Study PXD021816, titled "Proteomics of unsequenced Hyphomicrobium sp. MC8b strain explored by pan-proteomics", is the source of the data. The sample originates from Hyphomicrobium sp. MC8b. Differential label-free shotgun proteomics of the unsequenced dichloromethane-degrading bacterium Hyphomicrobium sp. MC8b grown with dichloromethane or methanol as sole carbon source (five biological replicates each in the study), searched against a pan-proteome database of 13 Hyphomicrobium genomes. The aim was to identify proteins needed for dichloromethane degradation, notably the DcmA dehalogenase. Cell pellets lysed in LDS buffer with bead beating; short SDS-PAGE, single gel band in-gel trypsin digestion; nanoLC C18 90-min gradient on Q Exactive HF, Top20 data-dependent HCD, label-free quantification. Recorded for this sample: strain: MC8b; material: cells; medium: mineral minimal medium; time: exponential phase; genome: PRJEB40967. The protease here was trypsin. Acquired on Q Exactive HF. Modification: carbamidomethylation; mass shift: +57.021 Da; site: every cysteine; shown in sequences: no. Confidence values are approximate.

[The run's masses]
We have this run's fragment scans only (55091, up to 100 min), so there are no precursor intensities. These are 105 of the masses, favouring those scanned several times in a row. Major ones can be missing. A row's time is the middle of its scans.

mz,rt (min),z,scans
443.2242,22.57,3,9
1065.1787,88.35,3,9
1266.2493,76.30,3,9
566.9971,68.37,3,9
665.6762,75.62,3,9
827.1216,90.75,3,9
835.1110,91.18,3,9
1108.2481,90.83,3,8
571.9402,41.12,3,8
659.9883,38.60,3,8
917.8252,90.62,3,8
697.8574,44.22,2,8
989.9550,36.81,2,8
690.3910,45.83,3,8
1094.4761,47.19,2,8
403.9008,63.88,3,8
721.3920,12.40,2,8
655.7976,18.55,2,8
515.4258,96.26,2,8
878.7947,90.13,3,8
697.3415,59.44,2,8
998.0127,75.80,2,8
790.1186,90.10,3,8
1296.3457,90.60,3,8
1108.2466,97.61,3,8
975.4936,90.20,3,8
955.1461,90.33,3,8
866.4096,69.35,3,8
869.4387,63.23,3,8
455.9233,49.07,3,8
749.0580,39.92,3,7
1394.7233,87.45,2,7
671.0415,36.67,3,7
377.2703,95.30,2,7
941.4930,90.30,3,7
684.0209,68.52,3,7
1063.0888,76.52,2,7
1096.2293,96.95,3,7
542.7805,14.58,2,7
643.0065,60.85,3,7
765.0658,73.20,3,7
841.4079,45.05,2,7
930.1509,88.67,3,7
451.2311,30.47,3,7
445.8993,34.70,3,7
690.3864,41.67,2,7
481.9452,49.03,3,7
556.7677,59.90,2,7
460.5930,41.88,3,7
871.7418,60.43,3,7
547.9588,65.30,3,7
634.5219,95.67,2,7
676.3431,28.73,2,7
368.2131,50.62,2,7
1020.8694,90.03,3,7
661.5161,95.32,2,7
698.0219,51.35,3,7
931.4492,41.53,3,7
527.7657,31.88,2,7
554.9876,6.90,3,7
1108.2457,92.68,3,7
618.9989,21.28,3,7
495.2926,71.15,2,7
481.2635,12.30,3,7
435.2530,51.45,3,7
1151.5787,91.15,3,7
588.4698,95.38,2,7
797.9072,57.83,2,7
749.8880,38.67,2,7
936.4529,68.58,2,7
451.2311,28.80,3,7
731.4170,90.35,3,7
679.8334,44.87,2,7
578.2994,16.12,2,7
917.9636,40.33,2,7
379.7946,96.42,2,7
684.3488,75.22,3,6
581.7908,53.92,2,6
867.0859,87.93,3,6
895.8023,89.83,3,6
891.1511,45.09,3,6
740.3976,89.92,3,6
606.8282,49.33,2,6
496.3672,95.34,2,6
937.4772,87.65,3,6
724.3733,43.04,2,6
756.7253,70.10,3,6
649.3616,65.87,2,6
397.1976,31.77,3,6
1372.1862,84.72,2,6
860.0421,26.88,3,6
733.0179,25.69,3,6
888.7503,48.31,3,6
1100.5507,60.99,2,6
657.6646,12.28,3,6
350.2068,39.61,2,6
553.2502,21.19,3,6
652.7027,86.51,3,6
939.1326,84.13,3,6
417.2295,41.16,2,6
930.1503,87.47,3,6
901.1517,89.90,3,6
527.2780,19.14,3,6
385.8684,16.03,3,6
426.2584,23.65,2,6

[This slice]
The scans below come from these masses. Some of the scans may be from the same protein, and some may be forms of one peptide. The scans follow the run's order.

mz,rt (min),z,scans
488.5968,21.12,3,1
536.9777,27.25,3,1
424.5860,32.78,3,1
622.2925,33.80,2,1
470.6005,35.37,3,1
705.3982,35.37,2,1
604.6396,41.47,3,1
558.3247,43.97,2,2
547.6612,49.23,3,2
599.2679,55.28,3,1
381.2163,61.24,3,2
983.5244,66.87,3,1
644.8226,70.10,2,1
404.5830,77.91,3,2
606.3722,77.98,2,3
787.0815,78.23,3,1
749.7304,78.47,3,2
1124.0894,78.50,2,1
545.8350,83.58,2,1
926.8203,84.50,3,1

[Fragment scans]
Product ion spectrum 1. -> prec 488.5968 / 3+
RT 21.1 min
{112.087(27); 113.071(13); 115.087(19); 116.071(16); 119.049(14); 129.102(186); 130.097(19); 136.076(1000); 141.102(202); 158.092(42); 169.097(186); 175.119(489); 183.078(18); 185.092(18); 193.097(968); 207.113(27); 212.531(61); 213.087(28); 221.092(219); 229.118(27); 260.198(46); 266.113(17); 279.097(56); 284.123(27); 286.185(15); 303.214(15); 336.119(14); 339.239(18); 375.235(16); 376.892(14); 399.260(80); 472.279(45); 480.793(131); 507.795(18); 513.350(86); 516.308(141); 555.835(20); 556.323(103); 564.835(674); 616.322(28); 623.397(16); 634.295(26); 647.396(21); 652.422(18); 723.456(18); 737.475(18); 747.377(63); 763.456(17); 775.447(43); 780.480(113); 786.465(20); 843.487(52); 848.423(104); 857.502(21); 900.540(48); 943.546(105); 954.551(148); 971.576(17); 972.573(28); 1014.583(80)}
Peptide call: GYDPAYGARPLKR
Reliability: firm
Protein: Chaperone protein ClpB (clpB, N0BHX2, Hyphomicrobium denitrificans)
Ions assigned:
y1	175.119
y2	303.214
y4	513.350
y7²⁺	399.260
y8²⁺	480.793
y9²⁺	516.308
y10²⁺	564.835
y10³⁺	376.892
b2	221.092
b3	336.119
y1-NH3	158.092
y2-NH3	286.185
y5-NH3	652.422
y6-NH3	723.456
y7-NH3	780.480
y8-NH3	943.546
y8-NH3²⁺	472.279
y9-NH3	1014.583
y9-NH3²⁺	507.795
y10-NH3²⁺	556.323
a2	193.097
int(PA-CO)	141.102
int(PA)	169.097
int(DP-CO)	185.092
int(DP)	213.087
int(YD)	279.097
int(DPA)	284.123
int(PLK)	339.239
int(PAYGAR)	616.322
imm(R-NH3)	112.087
imm(Y)	136.076

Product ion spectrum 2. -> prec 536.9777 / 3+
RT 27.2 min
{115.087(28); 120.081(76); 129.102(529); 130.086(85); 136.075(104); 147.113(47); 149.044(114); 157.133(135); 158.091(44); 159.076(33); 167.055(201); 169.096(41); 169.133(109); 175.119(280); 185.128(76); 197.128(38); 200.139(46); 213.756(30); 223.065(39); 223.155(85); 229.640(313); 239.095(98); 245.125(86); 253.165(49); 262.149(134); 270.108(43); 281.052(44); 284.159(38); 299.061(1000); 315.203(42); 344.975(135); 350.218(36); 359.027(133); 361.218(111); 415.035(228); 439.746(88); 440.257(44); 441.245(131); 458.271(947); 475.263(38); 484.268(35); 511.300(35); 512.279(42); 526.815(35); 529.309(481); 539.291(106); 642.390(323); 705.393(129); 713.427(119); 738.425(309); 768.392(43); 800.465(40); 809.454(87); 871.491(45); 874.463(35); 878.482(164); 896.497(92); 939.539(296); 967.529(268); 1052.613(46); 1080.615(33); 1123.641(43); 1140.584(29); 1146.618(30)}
Peptide call: AKIRPGDASALAPVSR
Reliability: firm
Protein: MotA/TolQ/ExbB proton channel family protein (SAMN04488557_0841, A0A1I7MZH6, Hyphomicrobium facile)
Ions assigned:
y1	175.119
y2	262.149
y3	361.218
y4	458.271
y4²⁺	229.640
y5	529.309
y6	642.390
y7	713.427
y8	800.465
y9	871.491
y12	1140.584
y14²⁺	705.393
b2	200.139
b7	738.425
b8	809.454
b9	896.497
b10	967.529
b10²⁺	484.268
b11	1080.615
y1-NH3	158.091
y2-NH3	245.125
y4-H2O	440.257
y4-NH3	441.245
y5-H2O	511.300
y5-NH3	512.279
b9-H2O	878.482
b9-H2O²⁺	439.746
b10-H2O²⁺	475.263
a10	939.539
a11	1052.613
int(AL-CO)	157.133
int(AS)	159.076
int(AP)	169.096
int(PV-CO)	169.133
int(AL)	185.128
int(PV)	197.128
int(PGD)	270.108
int(PVS)	284.159

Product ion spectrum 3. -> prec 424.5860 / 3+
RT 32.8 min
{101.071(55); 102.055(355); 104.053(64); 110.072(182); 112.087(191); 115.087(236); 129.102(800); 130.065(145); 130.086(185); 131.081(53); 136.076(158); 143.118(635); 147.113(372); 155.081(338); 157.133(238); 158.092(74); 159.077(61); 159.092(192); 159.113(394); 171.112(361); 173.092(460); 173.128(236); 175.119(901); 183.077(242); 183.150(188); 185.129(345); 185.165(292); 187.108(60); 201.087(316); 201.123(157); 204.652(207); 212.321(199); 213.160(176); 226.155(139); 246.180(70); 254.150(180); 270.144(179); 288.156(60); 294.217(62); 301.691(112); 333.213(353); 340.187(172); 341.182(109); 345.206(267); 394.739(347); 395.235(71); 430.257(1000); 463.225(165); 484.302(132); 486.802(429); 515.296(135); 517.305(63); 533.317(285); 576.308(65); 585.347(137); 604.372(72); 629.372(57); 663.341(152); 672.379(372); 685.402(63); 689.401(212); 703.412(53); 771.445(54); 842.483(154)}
Peptide call: EAVIAVSTAVRR
Reliability: firm
Protein: Chaperone protein ClpB (clpB, N0BHX2, Hyphomicrobium denitrificans)
Ions assigned:
y1	175.119
y5²⁺	301.691
y6	689.401
y6²⁺	345.206
y7²⁺	394.739
y8²⁺	430.257
y9²⁺	486.802
b2	201.087
y1-NH3	158.092
y4-NH3	484.302
y5-NH3	585.347
y6-NH3	672.379
y7-NH3	771.445
y8-NH3	842.483
b2-H2O	183.077
a1	102.055
a2	173.092
int(VST-H2O)	270.144
int(VST)	288.156
imm(R-NH3)	112.087

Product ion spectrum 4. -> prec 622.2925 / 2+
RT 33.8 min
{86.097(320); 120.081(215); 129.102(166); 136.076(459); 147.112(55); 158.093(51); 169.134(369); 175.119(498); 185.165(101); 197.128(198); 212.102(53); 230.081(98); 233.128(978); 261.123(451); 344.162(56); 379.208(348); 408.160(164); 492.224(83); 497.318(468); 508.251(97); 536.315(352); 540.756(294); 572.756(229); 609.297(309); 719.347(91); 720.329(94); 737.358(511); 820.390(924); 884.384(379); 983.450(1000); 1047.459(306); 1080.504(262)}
Peptide call: VPYM[Oxidation]QTEGFR
Reliability: firm
Protein: Peptidase M75, Imelysin (HYPDE_24038, N0B0S2, Hyphomicrobium denitrificans)
Ions assigned:
y1	175.119
y3	379.208
y4	508.251
y5	609.297
y6	737.358
y7	884.384
y8	1047.459
y9²⁺	572.756
b2	197.128
y1-NH3	158.093
y6-H2O	719.347
y6-NH3	720.329
y7-CH4SO	820.390
y8-CH4SO	983.450
y9-CH4SO	1080.504
y9-CH4SO²⁺	540.756
a2	169.134
int(PY-CO)	233.128
int(PY)	261.123
int(PYM[Oxidation])	408.160
imm(F)	120.081
imm(Y)	136.076

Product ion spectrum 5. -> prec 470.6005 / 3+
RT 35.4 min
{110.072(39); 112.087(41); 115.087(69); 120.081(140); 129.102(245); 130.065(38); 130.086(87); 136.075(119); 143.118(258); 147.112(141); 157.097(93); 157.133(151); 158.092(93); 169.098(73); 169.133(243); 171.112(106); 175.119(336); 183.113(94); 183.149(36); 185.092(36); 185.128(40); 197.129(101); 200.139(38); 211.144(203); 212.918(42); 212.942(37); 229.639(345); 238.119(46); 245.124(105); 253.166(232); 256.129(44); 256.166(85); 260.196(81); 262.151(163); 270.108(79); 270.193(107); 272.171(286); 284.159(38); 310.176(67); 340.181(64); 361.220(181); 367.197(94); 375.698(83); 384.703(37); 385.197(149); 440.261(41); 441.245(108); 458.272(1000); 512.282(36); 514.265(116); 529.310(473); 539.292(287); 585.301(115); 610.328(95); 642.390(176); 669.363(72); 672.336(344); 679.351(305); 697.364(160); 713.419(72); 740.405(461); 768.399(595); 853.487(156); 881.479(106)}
Relative to scan 2, the neutral mass is about 199.13 Da lighter. Recurring here: that scan's y1, y2, y3, y4, y4²⁺, y5 and y6. Moved by the same mass, divided by the ion's charge: that scan's b7 to 539.292 (b5 here), b8 to 610.328 (b6 here), b9 to 697.364 (b7 here), b10 to 768.399 (b8 here), b10²⁺ to 384.703 (b8²⁺ here).
Peptide call: IRPGDASALAPVSR
Reliability: firm
Protein: MotA/TolQ/ExbB proton channel family protein (SAMN04488557_0841, A0A1I7MZH6, Hyphomicrobium facile)
Ions assigned:
y1	175.119
y2	262.151
y3	361.220
y4	458.272
y4²⁺	229.639
y5	529.310
y6	642.390
b2	270.193
b5	539.292
b6	610.328
b7	697.364
b8	768.399
b8²⁺	384.703
b9	881.479
b9²⁺	441.245
y1-NH3	158.092
y2-NH3	245.124
y4-H2O	440.261
y5-NH3	512.282
y9-H2O	853.487
b2-NH3	253.166
b7-H2O	679.351
b7-H2O²⁺	340.181
b8-H2O²⁺	375.698
a7	669.363
a8	740.405
int(AL-CO)	157.133
int(AP)	169.098
int(PV-CO)	169.133
int(AL)	185.128
int(PV)	197.129
int(ALA)	256.166
int(PGD)	270.108
int(PVS)	284.159
imm(R-NH3)	112.087

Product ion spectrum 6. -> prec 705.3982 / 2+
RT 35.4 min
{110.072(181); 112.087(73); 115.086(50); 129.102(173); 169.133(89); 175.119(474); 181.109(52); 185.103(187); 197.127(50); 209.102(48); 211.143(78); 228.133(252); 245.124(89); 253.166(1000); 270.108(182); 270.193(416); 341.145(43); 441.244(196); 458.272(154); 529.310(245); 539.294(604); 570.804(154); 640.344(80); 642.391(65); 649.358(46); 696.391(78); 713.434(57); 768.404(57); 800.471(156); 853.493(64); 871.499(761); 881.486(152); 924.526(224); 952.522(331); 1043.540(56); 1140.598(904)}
The same neutral mass as scan 5, in a different charge state and at about the same time. Recurring here: scan 5's b5, b8, b9, b9²⁺, y1, y4, y5 and y6.
Peptide call: IRPGDASALAPVSR
Reliability: firm
Protein: MotA/TolQ/ExbB proton channel family protein (SAMN04488557_0841, A0A1I7MZH6, Hyphomicrobium facile)
Ions assigned:
y1	175.119
y4	458.272
y5	529.310
y6	642.391
y7	713.434
y8	800.471
y9	871.499
y11	1043.540
y12	1140.598
y12²⁺	570.804
b2	270.193
b5	539.294
b8	768.404
b9	881.486
b9²⁺	441.244
b10	952.522
y2-NH3	245.124
y9-H2O	853.493
y13-NH3²⁺	640.344
b2-NH3	253.166
a10	924.526
parent-H2O²⁺	696.391
int(PV-CO)	169.133
int(PV)	197.127
int(PGD)	270.108
int(PGDA)	341.145
imm(R-NH3)	112.087

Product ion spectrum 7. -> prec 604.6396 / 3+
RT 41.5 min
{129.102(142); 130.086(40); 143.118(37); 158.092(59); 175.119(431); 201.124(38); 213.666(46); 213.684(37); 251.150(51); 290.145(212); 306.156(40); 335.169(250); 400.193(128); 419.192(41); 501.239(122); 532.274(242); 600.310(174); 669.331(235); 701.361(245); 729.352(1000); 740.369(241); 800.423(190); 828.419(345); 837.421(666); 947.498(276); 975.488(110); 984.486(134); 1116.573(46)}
Peptide call: ARGDTVEVFPAHLEDR
Reliability: firm
Protein: UvrABC system protein B (uvrB, A0A1I7MZA0, Hyphomicrobium facile)
Ions assigned:
y1	175.119
y2	290.145
y3	419.192
y4	532.274
y5	669.331
y5²⁺	335.169
y6	740.369
y7	837.421
y8	984.486
b4	400.193
b5	501.239
b6	600.310
b7	729.352
b8	828.419
b9	975.488
y1-NH3	158.092
a7	701.361
a8	800.423
a9	947.498
int(TV)	201.124
int(HL)	251.150
int(PAH)	306.156

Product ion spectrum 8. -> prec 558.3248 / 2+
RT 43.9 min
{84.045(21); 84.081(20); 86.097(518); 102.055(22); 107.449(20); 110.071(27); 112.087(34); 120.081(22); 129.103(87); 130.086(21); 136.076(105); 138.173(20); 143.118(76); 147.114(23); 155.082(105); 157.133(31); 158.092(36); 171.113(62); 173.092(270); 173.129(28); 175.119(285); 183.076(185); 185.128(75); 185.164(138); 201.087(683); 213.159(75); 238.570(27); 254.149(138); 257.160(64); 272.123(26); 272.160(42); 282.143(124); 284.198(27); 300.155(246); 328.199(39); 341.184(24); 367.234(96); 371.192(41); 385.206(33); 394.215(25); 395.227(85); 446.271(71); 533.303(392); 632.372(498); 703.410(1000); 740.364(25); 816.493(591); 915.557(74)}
Compared with scan 3, this peptide measures about 156.10 Da lighter. The peaks in common include scan 3's b2 and y1. Shifted by that mass: scan 3's y6 to 533.303 (y5 here).
Peptide call: EAVIAVSTAVR
Reliability: firm
Protein: Chaperone protein ClpB (clpB, N0BHX2, Hyphomicrobium denitrificans)
Ions assigned:
y1	175.119
y4	446.271
y5	533.303
y6	632.372
y7	703.410
y8	816.493
y9	915.557
b2	201.087
b3	300.155
y1-NH3	158.092
y2-NH3	257.160
y3-NH3	328.199
b2-H2O	183.076
b3-H2O	282.143
b4-H2O	395.227
a1	102.055
a2	173.092
a3	272.160
int(AV-CO)	143.118
int(IA-CO)	157.133
int(AV)	171.113
int(IA)	185.128
int(VI-CO)	185.164
int(VI)	213.159
int(AVI)	284.198
imm(E-H2O)	84.045
imm(L/I)	86.097
imm(R-NH3)	112.087

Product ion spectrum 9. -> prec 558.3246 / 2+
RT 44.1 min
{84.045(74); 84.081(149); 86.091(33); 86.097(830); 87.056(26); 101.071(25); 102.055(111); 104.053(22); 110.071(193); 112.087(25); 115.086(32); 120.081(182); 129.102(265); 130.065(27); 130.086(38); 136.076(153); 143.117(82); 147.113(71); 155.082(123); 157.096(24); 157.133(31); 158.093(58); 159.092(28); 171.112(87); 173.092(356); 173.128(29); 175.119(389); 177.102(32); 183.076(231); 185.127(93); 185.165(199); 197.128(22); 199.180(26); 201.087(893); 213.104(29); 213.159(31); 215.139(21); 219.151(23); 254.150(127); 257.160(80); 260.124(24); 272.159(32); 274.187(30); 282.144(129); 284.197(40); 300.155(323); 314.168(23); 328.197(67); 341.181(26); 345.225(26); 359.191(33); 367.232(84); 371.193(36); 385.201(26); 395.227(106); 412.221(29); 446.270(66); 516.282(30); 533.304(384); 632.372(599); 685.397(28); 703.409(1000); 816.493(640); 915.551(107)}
The same precursor as scan 8 and at about the same time. The peaks in common include scan 8's b2, b3, y1, y4, y5, y6, y7 and y8.
Peptide call: EAVIAVSTAVR
Reliability: firm
Protein: Chaperone protein ClpB (clpB, N0BHX2, Hyphomicrobium denitrificans)
Ions assigned:
y1	175.119
y2	274.187
y3	345.225
y4	446.270
y5	533.304
y6	632.372
y7	703.409
y8	816.493
b2	201.087
b3	300.155
y1-NH3	158.093
y2-NH3	257.160
y3-NH3	328.197
y5-NH3	516.282
y7-H2O	685.397
b2-H2O	183.076
b3-H2O	282.144
b4-H2O	395.227
a1	102.055
a2	173.092
a3	272.159
int(AV-CO)	143.117
int(IA-CO)	157.133
int(AV)	171.112
int(IA)	185.127
int(VI-CO)	185.165
int(VI)	213.159
int(STA)	260.124
int(AVI)	284.197
int(AVST)	359.191
imm(E-H2O)	84.045
imm(L/I)	86.097
imm(R-NH3)	112.087

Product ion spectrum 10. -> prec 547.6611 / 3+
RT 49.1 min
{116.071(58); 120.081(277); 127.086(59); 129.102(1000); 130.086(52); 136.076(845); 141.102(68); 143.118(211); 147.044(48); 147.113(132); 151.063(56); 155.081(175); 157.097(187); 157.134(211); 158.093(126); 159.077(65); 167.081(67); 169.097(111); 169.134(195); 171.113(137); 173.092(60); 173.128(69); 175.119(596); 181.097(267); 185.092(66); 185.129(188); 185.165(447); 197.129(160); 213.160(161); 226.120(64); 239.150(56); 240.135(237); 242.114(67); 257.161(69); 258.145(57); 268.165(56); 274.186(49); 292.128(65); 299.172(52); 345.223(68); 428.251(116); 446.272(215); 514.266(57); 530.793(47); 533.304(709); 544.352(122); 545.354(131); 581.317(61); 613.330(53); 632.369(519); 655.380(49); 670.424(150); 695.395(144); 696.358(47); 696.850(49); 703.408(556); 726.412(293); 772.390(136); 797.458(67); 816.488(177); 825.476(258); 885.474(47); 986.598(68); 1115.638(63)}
Against scan 8, the neutral mass is about 525.33 Da heavier. Shared peaks include scan 8's y1, y4, y5, y6, y7 and y8. Shifted by that mass: that scan's b2 to 726.412 (b7 here), b3 to 825.476 (b8 here).
Peptide call: VIGQKEAVIAVSTAVR
Reliability: firm
Protein: Chaperone protein ClpB (clpB, N0BHX2, Hyphomicrobium denitrificans)
Ions assigned:
y1	175.119
y2	274.186
y3	345.223
y4	446.272
y5	533.304
y6	632.369
y7	703.408
y8	816.488
y10	986.598
y11	1115.638
b2	213.160
b6	655.380
b7	726.412
b8	825.476
y1-NH3	158.093
y2-NH3	257.161
a2	185.165
int(AVS-H2O)	240.135
int(AVS)	258.145
int(IGQ)	299.172
int(KEAV)	428.251

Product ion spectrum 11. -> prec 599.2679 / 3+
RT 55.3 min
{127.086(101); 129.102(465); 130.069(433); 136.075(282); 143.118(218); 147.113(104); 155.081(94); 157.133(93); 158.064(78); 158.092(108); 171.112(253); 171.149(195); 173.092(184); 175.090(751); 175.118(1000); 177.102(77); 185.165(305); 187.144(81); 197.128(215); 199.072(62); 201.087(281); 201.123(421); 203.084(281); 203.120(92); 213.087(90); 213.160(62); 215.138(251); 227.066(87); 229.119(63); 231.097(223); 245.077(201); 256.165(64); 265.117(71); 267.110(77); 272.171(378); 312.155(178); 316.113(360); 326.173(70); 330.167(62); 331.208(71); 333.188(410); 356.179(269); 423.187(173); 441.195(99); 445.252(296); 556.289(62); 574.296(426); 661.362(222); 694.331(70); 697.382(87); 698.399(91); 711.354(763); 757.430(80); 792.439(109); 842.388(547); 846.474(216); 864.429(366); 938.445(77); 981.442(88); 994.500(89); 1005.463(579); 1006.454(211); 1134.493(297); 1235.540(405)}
Peptide call: MAEDLTEYMHENGVR picked at isotope +1
Reliability: firm
Protein: UvrABC system protein B (uvrB, A0A1I7MZA0, Hyphomicrobium facile)
Ions assigned:
y1	175.118
y3	331.208
y4	445.252
y5	574.296
y6	711.354
y6²⁺	356.179
y7	842.388
y8	1005.463
y9	1134.493
y10	1235.540
b2	203.084
y1-NH3	158.092
y5-H2O	556.289
y6-NH3	694.331
a2	175.090
int(AE-CO)	173.092
int(LT-CO)	187.144
int(LT-H2O)	197.128
int(AE)	201.087
int(DL-CO)	201.123
int(TE-H2O)	213.087
int(LT)	215.138
int(ED-H2O)	227.066
int(DL)	229.119
int(TE)	231.097
int(ED)	245.077
int(HE)	267.110
int(DLT-H2O)	312.155
int(AED)	316.113
int(DLT)	330.167
imm(Y)	136.075

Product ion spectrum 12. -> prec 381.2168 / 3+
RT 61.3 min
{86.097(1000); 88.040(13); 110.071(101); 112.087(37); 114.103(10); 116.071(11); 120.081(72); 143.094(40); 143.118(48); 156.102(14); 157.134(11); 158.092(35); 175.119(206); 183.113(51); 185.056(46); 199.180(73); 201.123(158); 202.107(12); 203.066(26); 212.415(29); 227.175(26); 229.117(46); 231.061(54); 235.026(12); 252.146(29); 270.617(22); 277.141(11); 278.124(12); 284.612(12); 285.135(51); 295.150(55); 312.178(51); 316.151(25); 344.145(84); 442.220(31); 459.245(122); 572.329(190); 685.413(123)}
Peptide call: LDDIILFHR
Reliability: firm
Protein: Chaperone protein ClpB (clpB, N0BHX2, Hyphomicrobium denitrificans)
Ions assigned:
y1	175.119
y2	312.178
y3	459.245
y4	572.329
y5	685.413
b2	229.117
b3	344.145
y1-NH3	158.092
y2-NH3	295.150
y3-NH3	442.220
a2	201.123
a3	316.151
int(II-CO)	199.180
int(DD-CO)	203.066
int(II)	227.175
int(DD)	231.061
int(FH)	285.135
imm(L/I)	86.097
imm(D)	88.040
imm(H)	110.071
imm(R-NH3)	112.087
imm(F)	120.081

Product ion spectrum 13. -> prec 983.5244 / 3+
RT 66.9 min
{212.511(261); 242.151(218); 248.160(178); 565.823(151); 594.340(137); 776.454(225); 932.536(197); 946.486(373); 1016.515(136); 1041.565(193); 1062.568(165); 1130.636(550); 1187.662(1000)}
Peptide call: AGLQDPNRPIGSFM[Oxidation]FLGPTGVGKTELTK picked at isotope +1
Reliability: good
Protein: Chaperone protein ClpB (clpB, N0BHX2, Hyphomicrobium denitrificans)
Ions assigned:
y2	248.160
y7	776.454
y9	932.536
y11	1130.636
y11²⁺	565.823
y12	1187.662
y12²⁺	594.340
b3	242.151
b10	1062.568

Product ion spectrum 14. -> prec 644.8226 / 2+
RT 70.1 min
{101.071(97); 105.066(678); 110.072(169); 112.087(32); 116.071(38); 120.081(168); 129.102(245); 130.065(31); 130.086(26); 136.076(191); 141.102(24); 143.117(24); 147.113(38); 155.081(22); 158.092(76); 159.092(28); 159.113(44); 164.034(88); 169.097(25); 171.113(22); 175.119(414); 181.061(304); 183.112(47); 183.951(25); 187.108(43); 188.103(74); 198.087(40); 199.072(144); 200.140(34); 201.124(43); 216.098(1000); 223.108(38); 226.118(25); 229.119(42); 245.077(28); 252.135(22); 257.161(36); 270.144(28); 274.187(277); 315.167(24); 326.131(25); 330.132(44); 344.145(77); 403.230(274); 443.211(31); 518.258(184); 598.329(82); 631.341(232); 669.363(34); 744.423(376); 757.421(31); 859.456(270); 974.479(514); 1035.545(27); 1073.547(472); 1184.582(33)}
Peptide call: SQVDDLLDEVR
Reliability: firm
Protein: UvrABC system protein B (uvrB, A0A1I7MZA0, Hyphomicrobium facile)
Ions assigned:
y1	175.119
y2	274.187
y3	403.230
y4	518.258
y5	631.341
y6	744.423
y7	859.456
y8	974.479
y9	1073.547
b2	216.098
b3	315.167
y1-NH3	158.092
y2-NH3	257.161
y10-NH3	1184.582
b2-H2O	198.087
b2-NH3	199.072
a2	188.103
int(DL-CO)	201.124
int(DL)	229.119
int(DE)	245.077
int(VDD)	330.132
int(DDL)	344.145
int(VDDL)	443.211
imm(Q)	101.071
imm(R-NH3)	112.087

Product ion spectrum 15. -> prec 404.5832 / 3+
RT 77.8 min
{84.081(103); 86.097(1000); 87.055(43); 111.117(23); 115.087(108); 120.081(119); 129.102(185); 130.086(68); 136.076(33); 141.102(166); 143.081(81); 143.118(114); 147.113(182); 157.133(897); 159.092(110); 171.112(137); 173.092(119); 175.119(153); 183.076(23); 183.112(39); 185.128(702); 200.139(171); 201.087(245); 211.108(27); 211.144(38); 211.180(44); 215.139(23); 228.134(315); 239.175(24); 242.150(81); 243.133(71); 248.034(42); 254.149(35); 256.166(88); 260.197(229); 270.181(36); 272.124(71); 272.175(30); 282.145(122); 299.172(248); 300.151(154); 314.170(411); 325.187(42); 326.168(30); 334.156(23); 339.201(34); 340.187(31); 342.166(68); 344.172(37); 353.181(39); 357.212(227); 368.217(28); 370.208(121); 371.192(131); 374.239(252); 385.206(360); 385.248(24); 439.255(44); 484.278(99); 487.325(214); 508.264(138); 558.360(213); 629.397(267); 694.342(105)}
Peptide call: AVE[Methyl]AVVAALNLK
Reliability: fair
Protein: Peptidase M75, Imelysin (HYPDE_24038, N0B0S2, Hyphomicrobium denitrificans), if the peptide is right
Ions assigned:
y1	147.113
y2	260.197
y3	374.239
y4	487.325
y5	558.360
y6	629.397
b2	171.112
b3	314.170
b4	385.206
b5	484.278
y1-H2O	129.102
y1-NH3	130.086
y3-NH3	357.212
a2	143.118
int(VAA)	242.150
int(AAL)	256.166
int(AVV)	270.181
int(ALN)	299.172
int(AALN)	370.208
imm(K-NH3)	84.081
imm(L/I)	86.097
imm(N)	87.055

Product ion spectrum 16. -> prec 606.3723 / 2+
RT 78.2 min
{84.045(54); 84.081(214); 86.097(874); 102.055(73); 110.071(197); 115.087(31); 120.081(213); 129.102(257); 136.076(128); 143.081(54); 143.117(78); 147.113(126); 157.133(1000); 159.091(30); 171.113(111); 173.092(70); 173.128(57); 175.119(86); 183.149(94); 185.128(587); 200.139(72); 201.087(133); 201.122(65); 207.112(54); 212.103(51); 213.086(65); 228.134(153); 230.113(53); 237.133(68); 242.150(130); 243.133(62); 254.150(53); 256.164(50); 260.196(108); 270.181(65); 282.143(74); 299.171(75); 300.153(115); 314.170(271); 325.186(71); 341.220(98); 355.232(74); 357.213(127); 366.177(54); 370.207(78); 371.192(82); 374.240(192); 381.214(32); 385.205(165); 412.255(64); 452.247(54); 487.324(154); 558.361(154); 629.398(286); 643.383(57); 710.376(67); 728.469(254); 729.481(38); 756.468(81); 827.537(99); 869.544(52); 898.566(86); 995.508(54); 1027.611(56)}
Peptide call: unknown

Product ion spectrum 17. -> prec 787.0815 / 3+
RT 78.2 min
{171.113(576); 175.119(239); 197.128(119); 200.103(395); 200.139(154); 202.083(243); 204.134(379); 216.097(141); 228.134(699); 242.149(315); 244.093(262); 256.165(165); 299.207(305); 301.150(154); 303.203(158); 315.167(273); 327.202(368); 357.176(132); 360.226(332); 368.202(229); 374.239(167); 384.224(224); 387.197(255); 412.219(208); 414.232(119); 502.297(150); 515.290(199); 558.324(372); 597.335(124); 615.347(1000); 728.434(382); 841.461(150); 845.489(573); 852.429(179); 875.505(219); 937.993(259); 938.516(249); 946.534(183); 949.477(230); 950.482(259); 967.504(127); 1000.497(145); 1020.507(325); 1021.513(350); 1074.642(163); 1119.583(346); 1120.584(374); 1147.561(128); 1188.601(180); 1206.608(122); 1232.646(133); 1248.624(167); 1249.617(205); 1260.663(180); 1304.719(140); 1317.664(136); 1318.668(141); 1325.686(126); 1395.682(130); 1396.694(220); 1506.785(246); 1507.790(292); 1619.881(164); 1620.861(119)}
Peptide call: AGLQDPNRPIGSFMFLGPTGVGK
Reliability: firm
Protein: Chaperone protein ClpB (clpB, N0BHX2, Hyphomicrobium denitrificans)
Ions assigned:
y2	204.134
y3	303.203
y4	360.226
y6	558.324
y7	615.347
y8	728.434
y9	875.505
y15	1507.790
y18²⁺	937.993
b3	242.149
b8	852.429
b9	949.477
b11	1119.583
b12	1206.608
b19²⁺	1000.497
y7-H2O	597.335
b12-H2O	1188.601
b20-NH3²⁺	1020.507
int(TGVG)	315.167
int(LQD)	357.176
int(PNR)	368.202
int(PTGVG)	412.219
b9+i	950.482
b11+i	1120.584

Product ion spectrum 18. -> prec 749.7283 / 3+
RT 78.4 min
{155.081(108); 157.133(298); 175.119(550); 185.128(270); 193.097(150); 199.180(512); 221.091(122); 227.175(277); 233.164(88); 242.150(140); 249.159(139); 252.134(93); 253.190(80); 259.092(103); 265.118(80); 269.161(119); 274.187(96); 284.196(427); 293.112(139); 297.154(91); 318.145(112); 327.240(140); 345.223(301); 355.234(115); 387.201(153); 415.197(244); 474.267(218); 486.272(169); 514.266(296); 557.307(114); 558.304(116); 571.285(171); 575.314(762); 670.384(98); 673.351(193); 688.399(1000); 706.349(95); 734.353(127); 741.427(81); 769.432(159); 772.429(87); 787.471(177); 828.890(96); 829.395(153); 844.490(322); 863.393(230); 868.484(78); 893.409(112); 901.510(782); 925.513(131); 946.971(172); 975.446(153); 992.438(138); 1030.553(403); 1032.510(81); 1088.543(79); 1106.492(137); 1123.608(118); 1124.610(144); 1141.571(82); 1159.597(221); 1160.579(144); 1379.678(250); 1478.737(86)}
Peptide call: unassigned

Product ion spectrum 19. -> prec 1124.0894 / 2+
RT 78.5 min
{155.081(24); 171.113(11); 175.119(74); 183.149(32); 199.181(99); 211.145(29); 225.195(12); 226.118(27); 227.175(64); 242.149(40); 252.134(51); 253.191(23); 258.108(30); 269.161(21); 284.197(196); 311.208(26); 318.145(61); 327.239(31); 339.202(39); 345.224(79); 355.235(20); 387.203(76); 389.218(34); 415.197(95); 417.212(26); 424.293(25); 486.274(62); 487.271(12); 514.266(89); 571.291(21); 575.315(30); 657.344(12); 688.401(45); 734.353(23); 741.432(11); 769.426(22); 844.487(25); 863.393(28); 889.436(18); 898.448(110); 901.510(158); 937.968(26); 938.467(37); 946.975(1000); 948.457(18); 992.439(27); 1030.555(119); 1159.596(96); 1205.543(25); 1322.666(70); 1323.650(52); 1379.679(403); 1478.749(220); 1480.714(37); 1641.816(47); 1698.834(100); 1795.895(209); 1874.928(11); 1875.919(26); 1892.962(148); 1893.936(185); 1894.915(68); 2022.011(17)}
Peptide call: no peptide assigned

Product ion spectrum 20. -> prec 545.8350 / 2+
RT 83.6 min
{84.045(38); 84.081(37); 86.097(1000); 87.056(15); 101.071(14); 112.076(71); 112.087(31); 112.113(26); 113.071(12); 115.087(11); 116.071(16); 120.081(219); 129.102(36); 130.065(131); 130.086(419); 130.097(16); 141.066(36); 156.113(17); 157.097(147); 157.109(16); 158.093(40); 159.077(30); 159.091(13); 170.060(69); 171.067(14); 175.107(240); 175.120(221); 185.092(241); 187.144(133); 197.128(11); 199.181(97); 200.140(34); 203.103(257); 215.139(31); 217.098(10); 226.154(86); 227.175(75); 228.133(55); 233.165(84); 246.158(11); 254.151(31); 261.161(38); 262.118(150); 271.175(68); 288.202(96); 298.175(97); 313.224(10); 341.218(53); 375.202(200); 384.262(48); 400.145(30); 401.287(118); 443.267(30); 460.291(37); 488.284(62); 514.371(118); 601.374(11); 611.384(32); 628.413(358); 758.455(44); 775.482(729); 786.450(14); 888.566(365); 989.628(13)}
Peptide call: TTIFNLLLR
Reliability: firm
Protein: Lipid A ABC exporter family, fused ATPase and inner membrane subunits (HYPDE_35863, N0B5L6, Hyphomicrobium denitrificans)
Ions assigned:
y1	175.120
y2	288.202
y3	401.287
y4	514.371
y5	628.413
y6	775.482
y7	888.566
b2	203.103
y1-H2O	157.109
y1-NH3	158.093
y2-NH3	271.175
y3-NH3	384.262
y5-NH3	611.384
y6-NH3	758.455
b2-H2O	185.092
b3-H2O	298.175
a2	175.107
int(TI-CO)	187.144
int(TI-H2O)	197.128
int(LL-CO)	199.181
int(NL-CO)	200.140
int(TI)	215.139
int(LL)	227.175
int(NL)	228.133
int(IF-CO)	233.165
int(IF)	261.161
int(FN)	262.118
int(NLL)	341.218
int(IFN)	375.202
int(IFNL)	488.284
imm(L/I)	86.097
imm(N)	87.056
imm(R-NH3)	112.087
imm(F)	120.081

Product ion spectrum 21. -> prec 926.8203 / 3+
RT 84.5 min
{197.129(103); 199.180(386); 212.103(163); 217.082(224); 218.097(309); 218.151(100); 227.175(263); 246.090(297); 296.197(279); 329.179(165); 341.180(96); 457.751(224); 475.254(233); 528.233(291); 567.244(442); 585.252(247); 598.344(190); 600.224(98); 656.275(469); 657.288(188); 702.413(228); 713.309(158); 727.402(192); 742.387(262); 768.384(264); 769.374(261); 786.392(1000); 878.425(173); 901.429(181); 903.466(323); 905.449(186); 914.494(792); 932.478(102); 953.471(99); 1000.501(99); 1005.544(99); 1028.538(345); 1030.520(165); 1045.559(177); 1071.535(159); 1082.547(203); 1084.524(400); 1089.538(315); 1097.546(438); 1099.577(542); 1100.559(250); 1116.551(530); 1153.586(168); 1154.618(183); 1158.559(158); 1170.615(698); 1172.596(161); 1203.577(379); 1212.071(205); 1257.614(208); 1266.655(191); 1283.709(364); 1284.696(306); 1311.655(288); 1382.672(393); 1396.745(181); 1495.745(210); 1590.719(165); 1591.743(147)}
Peptide call: none found

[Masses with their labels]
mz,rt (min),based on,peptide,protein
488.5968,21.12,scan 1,GYDPAYGARPLKR,clpB
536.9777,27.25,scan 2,AKIRPGDASALAPVSR,MotA/TolQ/ExbB proton channel family protein (A0A1I7MZH6)
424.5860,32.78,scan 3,EAVIAVSTAVRR,clpB
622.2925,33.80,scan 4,VPYM[Oxidation]QTEGFR,"Peptidase M75, Imelysin (N0B0S2)"
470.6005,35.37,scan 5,IRPGDASALAPVSR,MotA/TolQ/ExbB proton channel family protein (A0A1I7MZH6)
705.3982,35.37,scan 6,IRPGDASALAPVSR,MotA/TolQ/ExbB proton channel family protein (A0A1I7MZH6)
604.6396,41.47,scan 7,ARGDTVEVFPAHLEDR,uvrB
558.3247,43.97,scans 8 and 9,EAVIAVSTAVR,clpB
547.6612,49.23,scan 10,VIGQKEAVIAVSTAVR,clpB
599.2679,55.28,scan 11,MAEDLTEYMHENGVR picked at isotope +1,uvrB
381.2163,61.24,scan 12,LDDIILFHR,clpB
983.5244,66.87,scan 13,AGLQDPNRPIGSFM[Oxidation]FLGPTGVGKTELTK picked at isotope +1,clpB
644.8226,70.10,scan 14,SQVDDLLDEVR,uvrB
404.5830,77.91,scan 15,AVE[Methyl]AVVAALNLK (uncertain),"Peptidase M75, Imelysin (N0B0S2), if the peptide is right"
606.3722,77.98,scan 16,not assigned,-
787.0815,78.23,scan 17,AGLQDPNRPIGSFMFLGPTGVGK,clpB
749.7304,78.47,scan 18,not assigned,-
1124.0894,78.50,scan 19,not assigned,-
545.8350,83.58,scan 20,TTIFNLLLR,"Lipid A ABC exporter family, fused ATPase and inner membrane subunits (N0B5L6)"
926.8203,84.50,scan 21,not assigned,-

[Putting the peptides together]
- Scans 1, 3, 8, 9, 10, 12, 13 and 17: 7 peptides of Chaperone protein ClpB (clpB, N0BHX2, Hyphomicrobium denitrificans). These scans cover residues 570-586, 589-616, 757-765 and 807-819 of its 864 residues.
- Scans 2, 5 and 6: 2 peptides of MotA/TolQ/ExbB proton channel family protein (SAMN04488557_0841, A0A1I7MZH6, Hyphomicrobium facile). These scans cover residues 2-17 of its 349 residues.
- Scans 7, 11 and 14: 3 peptides of UvrABC system protein B (uvrB, A0A1I7MZA0, Hyphomicrobium facile). These scans cover residues 299-314, 534-544 and 562-576 of its 921 residues.